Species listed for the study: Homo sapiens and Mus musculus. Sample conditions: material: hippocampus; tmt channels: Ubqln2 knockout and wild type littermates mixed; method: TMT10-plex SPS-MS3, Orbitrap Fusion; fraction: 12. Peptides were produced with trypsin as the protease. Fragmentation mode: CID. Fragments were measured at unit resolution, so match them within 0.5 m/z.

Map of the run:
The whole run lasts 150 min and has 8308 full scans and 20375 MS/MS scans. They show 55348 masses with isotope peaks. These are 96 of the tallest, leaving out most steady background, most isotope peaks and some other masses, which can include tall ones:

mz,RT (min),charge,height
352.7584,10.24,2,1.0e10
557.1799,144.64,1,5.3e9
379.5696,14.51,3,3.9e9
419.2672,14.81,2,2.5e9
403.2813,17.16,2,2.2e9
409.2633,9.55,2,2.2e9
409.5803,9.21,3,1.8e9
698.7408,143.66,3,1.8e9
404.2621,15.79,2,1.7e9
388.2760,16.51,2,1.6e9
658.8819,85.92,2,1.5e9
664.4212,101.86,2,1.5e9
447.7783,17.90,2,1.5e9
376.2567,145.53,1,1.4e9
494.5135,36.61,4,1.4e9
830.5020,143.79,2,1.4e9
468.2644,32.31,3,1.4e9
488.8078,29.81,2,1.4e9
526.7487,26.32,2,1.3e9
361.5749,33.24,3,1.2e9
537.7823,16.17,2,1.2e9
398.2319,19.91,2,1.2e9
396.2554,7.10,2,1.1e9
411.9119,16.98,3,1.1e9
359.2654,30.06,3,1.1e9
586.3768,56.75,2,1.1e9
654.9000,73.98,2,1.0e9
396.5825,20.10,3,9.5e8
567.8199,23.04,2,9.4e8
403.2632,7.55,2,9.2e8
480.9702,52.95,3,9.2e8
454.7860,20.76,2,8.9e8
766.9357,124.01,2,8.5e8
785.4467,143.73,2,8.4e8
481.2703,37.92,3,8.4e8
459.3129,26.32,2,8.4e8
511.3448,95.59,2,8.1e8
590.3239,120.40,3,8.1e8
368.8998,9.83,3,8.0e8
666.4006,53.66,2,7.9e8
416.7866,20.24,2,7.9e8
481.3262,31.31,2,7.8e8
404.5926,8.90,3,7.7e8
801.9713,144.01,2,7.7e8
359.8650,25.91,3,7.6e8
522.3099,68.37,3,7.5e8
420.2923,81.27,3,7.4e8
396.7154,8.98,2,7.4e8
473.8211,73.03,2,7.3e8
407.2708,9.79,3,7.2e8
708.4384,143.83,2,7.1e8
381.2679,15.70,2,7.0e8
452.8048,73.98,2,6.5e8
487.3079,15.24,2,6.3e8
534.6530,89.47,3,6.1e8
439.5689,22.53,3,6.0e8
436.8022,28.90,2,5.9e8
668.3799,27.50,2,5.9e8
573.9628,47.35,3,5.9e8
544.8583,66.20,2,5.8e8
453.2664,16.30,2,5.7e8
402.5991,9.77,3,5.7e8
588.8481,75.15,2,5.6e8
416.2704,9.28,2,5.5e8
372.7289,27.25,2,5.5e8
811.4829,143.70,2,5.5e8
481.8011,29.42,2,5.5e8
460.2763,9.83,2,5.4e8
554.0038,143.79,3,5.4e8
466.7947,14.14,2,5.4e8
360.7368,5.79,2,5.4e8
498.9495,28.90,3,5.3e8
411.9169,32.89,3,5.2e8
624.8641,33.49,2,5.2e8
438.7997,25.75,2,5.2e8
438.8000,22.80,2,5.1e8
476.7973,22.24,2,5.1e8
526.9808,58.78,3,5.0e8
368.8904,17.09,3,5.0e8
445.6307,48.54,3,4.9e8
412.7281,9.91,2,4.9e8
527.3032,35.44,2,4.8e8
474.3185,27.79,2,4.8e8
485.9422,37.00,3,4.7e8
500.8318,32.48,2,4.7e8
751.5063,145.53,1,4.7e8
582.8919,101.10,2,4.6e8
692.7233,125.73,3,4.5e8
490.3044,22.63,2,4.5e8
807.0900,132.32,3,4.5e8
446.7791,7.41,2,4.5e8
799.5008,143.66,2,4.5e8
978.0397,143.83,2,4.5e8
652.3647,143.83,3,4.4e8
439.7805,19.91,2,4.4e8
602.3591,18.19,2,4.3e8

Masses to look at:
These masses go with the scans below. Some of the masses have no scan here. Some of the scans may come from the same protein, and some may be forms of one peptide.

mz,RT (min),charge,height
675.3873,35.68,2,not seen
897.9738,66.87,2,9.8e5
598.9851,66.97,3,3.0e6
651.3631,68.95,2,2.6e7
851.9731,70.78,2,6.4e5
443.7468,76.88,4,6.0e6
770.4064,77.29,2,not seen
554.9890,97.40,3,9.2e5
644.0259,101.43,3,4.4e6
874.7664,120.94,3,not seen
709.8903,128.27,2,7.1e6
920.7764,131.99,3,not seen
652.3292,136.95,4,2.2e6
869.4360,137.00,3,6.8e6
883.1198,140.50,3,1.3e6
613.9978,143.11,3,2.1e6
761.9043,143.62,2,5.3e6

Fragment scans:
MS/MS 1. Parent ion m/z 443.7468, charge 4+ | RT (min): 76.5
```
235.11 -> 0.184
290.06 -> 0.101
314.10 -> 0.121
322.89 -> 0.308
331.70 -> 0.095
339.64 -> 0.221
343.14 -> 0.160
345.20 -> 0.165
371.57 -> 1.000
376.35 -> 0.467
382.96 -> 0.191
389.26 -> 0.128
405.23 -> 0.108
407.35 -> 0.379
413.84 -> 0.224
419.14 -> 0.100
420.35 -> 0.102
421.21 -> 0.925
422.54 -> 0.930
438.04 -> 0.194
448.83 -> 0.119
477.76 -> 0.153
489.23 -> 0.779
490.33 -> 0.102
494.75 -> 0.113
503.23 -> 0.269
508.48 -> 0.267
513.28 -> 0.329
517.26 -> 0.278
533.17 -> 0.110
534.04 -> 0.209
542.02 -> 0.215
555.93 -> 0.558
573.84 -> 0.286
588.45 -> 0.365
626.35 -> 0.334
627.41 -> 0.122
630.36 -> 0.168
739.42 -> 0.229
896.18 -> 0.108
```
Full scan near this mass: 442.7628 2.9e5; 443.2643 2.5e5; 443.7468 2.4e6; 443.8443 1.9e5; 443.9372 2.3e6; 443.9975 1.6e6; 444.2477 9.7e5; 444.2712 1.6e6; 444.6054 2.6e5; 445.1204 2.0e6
Hits: {"[TMT6plex]-LVALIHPHQDEDR": 0.50, "[TMT6plex]-IVALIHPHQDEDR": 0.50}
Mass alone cannot separate the I and L versions.
Fragment ions (top candidate):
290.06  y2
331.70  y5++
343.14  b1
345.20  y8+++
382.96  y9+++
413.84  b9+++
419.14  y3
448.83  y7++
513.28  b3
517.26  y8++
534.04  y4
555.93  b8++
573.84  y9++
626.35  b4
627.41  b4 iso1
630.36  y10++
739.42  b5
896.18  y7

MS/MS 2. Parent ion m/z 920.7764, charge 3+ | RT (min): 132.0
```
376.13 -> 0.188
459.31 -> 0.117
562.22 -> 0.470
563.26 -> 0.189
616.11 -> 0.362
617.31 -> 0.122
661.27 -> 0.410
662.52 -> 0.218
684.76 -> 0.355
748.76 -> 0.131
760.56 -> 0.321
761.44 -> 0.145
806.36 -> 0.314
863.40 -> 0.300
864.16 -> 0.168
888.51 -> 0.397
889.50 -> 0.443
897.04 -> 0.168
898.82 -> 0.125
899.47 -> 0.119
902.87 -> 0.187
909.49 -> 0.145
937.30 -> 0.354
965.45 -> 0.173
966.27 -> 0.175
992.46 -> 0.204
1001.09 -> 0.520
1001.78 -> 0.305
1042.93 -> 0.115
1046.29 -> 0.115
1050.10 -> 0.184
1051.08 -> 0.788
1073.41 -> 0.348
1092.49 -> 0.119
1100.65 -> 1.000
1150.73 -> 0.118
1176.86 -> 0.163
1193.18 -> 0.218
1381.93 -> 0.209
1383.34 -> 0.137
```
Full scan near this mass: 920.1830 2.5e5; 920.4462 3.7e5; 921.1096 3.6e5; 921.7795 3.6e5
Hits: {"[TMT6plex]-C[Carbamidomethyl]PEPHEIC[Carbamidomethyl]DEDNFGAVVWK[TMT6plex]": 0.99}
Fragment ions:
376.13  y1
562.22  y2
563.26  y2 iso1
616.11  b3
617.31  b3 iso1
661.27  y3
684.76  b9++
748.76  b10++
760.56  y4
761.44  y4 iso1
806.36  b11++
863.40  b12++
888.51  y6
937.30  b13++
965.45  b14++
1001.09  b15++
1073.41  y16++
1092.49  b7
1193.18  b18++

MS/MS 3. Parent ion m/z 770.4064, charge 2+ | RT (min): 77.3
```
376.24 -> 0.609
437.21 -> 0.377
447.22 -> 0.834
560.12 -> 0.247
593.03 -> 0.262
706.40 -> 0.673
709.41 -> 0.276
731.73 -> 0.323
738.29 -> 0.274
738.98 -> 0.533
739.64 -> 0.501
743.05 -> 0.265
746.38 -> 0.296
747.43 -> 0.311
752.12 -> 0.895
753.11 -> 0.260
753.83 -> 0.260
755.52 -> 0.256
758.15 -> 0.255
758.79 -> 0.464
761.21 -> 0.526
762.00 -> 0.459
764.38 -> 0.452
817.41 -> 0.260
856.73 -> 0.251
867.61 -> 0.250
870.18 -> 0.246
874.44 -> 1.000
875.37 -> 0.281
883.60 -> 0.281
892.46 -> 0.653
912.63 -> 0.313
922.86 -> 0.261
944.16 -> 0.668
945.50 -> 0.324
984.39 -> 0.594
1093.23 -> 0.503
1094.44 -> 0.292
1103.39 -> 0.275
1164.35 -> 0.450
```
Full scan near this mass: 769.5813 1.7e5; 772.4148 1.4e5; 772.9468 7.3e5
Hits: {"C[Carbamidomethyl]YIASAGADALAK[TMT6plex]": 0.99}
Fragment ions:
376.24  y1
437.21  b3
447.22  y2
746.38  y5
761.21  p-H2O++
817.41  y6
874.44  y7
875.37  y7 iso1
945.50  y8
1164.35  b12

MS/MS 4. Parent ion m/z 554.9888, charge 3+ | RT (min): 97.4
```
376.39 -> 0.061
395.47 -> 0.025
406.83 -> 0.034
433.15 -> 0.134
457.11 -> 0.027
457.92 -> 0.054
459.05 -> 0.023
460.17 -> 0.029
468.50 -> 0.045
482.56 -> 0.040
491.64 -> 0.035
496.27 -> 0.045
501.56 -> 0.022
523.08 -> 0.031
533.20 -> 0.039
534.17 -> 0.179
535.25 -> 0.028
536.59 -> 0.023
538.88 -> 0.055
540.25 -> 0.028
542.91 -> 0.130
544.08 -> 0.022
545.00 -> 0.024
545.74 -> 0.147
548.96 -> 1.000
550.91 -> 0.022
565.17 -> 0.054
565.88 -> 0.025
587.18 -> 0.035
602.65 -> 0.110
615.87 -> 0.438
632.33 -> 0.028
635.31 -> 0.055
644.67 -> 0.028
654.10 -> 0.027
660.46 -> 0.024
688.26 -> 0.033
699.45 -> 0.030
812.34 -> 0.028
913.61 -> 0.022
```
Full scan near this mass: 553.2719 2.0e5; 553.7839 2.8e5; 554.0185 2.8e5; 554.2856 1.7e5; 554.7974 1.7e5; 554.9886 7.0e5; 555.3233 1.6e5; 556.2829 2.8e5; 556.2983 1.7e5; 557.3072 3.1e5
Hits: {"[TMT6plex]-LQPMITSETGK[TMT6plex]": 0.99}
Fragment ions:
433.15  y2
534.17  y3
535.25  y3 iso1
615.87  b9++
699.45  b4
812.34  b5
913.61  b6

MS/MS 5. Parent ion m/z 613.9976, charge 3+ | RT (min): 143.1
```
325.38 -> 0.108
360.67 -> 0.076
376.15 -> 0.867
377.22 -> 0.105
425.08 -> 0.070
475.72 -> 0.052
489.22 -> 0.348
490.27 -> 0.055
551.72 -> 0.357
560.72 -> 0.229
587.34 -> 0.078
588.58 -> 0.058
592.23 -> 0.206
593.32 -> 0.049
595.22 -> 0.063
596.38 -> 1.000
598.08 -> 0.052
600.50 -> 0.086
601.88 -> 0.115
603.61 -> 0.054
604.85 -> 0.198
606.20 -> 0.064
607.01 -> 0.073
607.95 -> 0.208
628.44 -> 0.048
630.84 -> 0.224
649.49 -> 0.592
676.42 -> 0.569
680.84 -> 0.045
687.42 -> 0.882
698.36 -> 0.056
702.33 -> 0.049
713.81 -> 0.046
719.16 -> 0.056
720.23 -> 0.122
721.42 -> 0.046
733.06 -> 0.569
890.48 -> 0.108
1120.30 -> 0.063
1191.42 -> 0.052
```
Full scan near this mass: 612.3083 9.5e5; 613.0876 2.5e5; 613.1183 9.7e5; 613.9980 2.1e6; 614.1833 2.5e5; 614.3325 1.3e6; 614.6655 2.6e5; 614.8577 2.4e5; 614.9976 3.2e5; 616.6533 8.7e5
Hits: {"[TMT6plex]-LIMDGMTEAC[Carbamidomethyl]IK[TMT6plex]": 0.99}
Fragment ions:
325.38  y3++
360.67  y4++
376.15  y1
377.22  y1 iso1
425.08  y5++
475.72  y6++
489.22  y2
490.27  y2 iso1
551.72  b8-H2O++
560.72  b8++ or y8-H2O++
596.38  b9++
607.95  p-H2O+++
649.49  y3
676.42  b10++
720.23  y4
721.42  y4 iso1
733.06  b11++
890.48  b6
1191.42  b9

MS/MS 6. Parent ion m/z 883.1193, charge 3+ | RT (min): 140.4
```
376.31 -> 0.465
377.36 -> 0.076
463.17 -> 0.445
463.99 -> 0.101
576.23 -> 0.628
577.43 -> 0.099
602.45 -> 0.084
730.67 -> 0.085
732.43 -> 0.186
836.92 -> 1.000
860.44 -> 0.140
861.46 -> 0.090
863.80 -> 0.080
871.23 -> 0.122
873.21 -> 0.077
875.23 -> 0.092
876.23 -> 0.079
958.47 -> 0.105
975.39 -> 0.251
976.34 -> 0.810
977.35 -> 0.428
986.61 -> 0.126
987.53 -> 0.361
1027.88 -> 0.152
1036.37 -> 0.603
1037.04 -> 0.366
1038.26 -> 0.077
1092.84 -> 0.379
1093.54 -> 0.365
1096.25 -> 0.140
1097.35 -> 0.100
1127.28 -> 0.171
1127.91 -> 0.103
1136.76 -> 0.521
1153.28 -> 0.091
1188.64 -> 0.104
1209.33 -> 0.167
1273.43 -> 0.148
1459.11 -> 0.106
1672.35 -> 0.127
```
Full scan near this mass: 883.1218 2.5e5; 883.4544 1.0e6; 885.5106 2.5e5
Hits: {"[TMT6plex]-EDQC[Carbamidomethyl]LTPEAWNVDQGVISK[TMT6plex]": 0.99}
Fragment ions:
376.31  y1
377.36  y1 iso1
463.17  y2
463.99  y2 iso1
576.23  y3
577.43  y3 iso1
730.67  b10++
732.43  y5
836.92  b12++ or y13++
860.44  y6
861.46  y6 iso1
875.23  b5
975.39  y7
976.34  b6
977.35  b6 iso1
986.61  b15++
1027.88  b16-H2O++ or b16-NH3++
1036.37  b16++
1092.84  b17++
1127.28  b18-H2O++
1136.76  b18++
1188.64  y9
1273.43  b9

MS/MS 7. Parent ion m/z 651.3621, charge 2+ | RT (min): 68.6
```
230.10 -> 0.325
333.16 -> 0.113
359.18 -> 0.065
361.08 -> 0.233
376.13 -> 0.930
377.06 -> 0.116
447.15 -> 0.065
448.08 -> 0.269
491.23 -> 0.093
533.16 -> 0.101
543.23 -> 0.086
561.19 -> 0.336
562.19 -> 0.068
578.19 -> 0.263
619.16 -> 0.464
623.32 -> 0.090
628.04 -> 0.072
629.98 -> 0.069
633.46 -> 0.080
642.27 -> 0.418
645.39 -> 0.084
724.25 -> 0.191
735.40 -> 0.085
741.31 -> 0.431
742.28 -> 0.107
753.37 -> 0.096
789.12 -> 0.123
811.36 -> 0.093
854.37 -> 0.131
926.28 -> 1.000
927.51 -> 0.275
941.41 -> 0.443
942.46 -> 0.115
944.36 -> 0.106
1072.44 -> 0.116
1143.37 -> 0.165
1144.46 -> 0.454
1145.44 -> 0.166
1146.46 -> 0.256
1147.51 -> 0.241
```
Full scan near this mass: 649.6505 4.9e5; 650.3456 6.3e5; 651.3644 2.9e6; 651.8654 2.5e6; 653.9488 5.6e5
Hits: {"[TMT6plex]-MSIYSDK[TMT6plex]": 0.99}
Fragment ions:
333.16  a1
359.18  y1-NH3
361.08  b1
376.13  y1
377.06  y1 iso1
448.08  b2
491.23  y2
533.16  a3
543.23  b3-H2O
561.19  b3
562.19  b3 iso1
578.19  y3
642.27  p-H2O++
724.25  b4
741.31  y4
742.28  y4 iso1
811.36  b5
854.37  y5
926.28  b6
941.41  y6
942.46  y6 iso1

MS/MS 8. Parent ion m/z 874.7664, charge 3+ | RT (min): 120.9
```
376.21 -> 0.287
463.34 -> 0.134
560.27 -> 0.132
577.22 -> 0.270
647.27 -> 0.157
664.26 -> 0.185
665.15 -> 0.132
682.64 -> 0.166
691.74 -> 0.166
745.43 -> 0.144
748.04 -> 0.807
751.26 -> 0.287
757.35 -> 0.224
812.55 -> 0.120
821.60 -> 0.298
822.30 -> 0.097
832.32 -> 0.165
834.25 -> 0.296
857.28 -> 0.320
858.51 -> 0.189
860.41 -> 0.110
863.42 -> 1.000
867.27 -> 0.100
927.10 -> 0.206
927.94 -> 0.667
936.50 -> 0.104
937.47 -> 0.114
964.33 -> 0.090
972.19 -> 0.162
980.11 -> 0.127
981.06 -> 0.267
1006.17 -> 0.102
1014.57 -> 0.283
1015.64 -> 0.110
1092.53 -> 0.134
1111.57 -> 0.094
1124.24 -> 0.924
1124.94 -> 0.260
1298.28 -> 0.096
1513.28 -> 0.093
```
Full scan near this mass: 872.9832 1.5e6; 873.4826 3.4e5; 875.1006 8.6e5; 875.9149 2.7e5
Hits: {"[TMT6plex]-GLDYAEM[Oxidation]TATTLETESSNSK[TMT6plex]": 0.90}
Fragment ions:
376.21  y1
463.34  y2
560.27  y3-NH3
577.22  y3
647.27  y4-NH3
664.26  y4
751.26  y5
757.35  b12++
812.55  b13-H2O++
821.60  b13++
860.41  b6-H2O
936.50  b15++
937.47  y15++
980.11  b16++
1014.57  b17-H2O++
1092.53  y8-H2O
1124.24  b19++

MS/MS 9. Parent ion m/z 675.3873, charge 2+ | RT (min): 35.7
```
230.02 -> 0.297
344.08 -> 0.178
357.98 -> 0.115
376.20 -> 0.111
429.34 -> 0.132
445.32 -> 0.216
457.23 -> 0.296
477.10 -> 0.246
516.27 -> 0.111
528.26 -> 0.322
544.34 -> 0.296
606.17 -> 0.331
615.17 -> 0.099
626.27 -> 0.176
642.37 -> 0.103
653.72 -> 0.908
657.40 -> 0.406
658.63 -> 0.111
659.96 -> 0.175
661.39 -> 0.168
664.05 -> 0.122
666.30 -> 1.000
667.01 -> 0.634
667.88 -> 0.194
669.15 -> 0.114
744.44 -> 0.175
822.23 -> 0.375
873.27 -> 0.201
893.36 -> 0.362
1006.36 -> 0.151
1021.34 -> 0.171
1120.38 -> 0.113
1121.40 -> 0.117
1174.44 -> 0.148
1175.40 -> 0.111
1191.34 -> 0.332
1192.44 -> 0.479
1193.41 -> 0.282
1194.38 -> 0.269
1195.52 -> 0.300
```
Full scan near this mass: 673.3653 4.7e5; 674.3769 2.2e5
Hits: {"[TMT6plex]-NLASEETK[TMT6plex]": 0.99}
Fragment ions:
344.08  b1
376.20  y1
429.34  a2
457.23  b2
477.10  y2
528.26  b3
606.17  y3
615.17  b4
666.30  p-H2O++
744.44  b5
822.23  y5
873.27  b6
893.36  y6
1006.36  y7

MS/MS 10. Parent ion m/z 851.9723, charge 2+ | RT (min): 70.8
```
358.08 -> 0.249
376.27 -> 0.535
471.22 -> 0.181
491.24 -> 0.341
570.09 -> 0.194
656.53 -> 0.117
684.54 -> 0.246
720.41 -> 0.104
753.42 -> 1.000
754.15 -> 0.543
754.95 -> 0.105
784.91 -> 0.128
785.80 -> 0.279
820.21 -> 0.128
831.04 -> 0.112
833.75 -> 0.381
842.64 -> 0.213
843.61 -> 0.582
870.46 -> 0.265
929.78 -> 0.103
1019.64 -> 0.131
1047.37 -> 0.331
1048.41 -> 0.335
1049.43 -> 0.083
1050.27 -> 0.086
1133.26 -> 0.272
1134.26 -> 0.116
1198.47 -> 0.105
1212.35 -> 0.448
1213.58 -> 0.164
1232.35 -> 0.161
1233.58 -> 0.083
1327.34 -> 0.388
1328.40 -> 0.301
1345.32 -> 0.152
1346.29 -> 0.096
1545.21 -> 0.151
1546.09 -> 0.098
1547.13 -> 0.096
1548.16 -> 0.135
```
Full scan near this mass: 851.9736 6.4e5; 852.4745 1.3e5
Hits: {"[TMT6plex]-QLVNGEINDDK[TMT6plex]": 0.99}
Fragment ions:
358.08  b1
376.27  y1
471.22  b2
491.24  y2
570.09  b3
684.54  b4
720.41  y4
842.64  p-H2O++
870.46  b6
1019.64  y7
1133.26  y8
1134.26  y8 iso1
1212.35  b9
1232.35  y9
1327.34  b10
1328.40  b10 iso1

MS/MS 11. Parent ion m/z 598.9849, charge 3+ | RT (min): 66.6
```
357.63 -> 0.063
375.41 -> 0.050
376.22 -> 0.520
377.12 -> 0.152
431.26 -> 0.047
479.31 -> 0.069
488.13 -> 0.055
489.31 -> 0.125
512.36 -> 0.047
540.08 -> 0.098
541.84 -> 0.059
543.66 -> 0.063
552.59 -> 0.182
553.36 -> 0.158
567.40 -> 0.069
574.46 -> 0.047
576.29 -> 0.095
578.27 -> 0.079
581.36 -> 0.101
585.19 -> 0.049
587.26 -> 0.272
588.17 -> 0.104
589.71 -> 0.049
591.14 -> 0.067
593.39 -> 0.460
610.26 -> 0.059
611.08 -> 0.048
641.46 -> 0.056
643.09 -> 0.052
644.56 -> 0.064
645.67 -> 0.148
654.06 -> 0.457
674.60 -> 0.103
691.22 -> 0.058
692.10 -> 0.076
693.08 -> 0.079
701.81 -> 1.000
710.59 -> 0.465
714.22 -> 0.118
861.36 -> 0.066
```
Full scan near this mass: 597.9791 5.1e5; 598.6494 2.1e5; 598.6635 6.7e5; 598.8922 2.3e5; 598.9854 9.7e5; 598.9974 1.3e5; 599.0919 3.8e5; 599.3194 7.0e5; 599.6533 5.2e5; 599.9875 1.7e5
Hits: {"[TMT6plex]-NGNQAFNEDSLK[TMT6plex]": 0.99}
Fragment ions:
376.22  y1
377.12  y1 iso1
431.26  b6++
488.13  b7++
489.31  y2
543.66  b8-H2O++
552.59  b8++
576.29  y3
610.26  b9++
654.06  b10++
710.59  b11++
714.22  b5
861.36  b6

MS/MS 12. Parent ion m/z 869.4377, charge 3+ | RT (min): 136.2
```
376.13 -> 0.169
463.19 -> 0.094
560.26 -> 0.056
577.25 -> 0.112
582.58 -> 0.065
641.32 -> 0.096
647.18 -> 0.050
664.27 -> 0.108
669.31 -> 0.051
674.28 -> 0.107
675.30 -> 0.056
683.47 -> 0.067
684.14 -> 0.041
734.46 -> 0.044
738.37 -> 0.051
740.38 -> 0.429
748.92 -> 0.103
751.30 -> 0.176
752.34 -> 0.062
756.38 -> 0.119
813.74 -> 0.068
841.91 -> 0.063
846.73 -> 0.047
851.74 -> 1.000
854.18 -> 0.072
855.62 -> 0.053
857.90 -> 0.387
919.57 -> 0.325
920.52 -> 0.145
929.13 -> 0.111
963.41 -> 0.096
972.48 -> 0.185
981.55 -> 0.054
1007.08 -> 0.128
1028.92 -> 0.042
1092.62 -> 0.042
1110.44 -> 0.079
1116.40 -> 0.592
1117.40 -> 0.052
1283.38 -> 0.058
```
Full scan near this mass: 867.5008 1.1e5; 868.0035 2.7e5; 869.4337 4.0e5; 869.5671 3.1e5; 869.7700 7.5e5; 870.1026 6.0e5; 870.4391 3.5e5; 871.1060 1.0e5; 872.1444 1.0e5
Relative to scan 8, the neutral mass is about 15.99 Da lighter. The peaks in common include scan 8's y1, y2, y3, y4 and y5. Moved by the same mass, divided by the ion's charge: that scan's b19++ to 1116.40.
Hits: {"[TMT6plex]-GLDYAEMTATTLETESSNSK[TMT6plex]": 0.90}
Fragment ions:
376.13  y1
463.19  y2
560.26  y3-NH3
577.25  y3
647.18  y4-NH3
664.27  y4
683.47  b11-H2O++
748.92  y12++ or b12++
751.30  y5
752.34  y5 iso1
919.57  b15-H2O++
963.41  y7-H2O
981.55  y7
1116.40  b19++

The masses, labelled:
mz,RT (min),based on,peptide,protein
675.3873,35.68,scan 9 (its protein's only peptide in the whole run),[TMT6plex]-NLASEETK[TMT6plex],Smc2 (rests on one peptide)
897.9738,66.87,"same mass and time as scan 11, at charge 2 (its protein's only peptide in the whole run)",[TMT6plex]-NGNQAFNEDSLK[TMT6plex],Lamtor2 (rests on one peptide)
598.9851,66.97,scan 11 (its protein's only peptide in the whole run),[TMT6plex]-NGNQAFNEDSLK[TMT6plex],Lamtor2 (rests on one peptide)
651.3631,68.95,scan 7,[TMT6plex]-MSIYSDK[TMT6plex],Grin1
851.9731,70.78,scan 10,[TMT6plex]-QLVNGEINDDK[TMT6plex],Rsf1
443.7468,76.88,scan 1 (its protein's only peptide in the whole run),[TMT6plex]-LVALIHPHQDEDR (I or L uncertain),Ppp6r2 (rests on one peptide)
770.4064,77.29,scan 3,C[Carbamidomethyl]YIASAGADALAK[TMT6plex],Strn
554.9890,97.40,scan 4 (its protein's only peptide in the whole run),[TMT6plex]-LQPMITSETGK[TMT6plex],Srf (rests on one peptide)
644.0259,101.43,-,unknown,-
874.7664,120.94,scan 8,[TMT6plex]-GLDYAEM[Oxidation]TATTLETESSNSK[TMT6plex],Nbea
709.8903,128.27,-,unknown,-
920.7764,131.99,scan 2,[TMT6plex]-C[Carbamidomethyl]PEPHEIC[Carbamidomethyl]DEDNFGAVVWK[TMT6plex],Adgrb1
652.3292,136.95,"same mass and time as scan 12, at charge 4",[TMT6plex]-GLDYAEMTATTLETESSNSK[TMT6plex],Nbea
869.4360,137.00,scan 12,[TMT6plex]-GLDYAEMTATTLETESSNSK[TMT6plex],Nbea
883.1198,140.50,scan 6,[TMT6plex]-EDQC[Carbamidomethyl]LTPEAWNVDQGVISK[TMT6plex],Strn
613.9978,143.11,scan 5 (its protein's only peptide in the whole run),[TMT6plex]-LIMDGMTEAC[Carbamidomethyl]IK[TMT6plex],Arfgef3 (rests on one peptide)
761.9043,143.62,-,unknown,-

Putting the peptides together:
- Scans 3 and 6: 2 peptides of Striatin (Strn, O55106). These scans cover residues 313-331 and 765-777 of its 780 residues.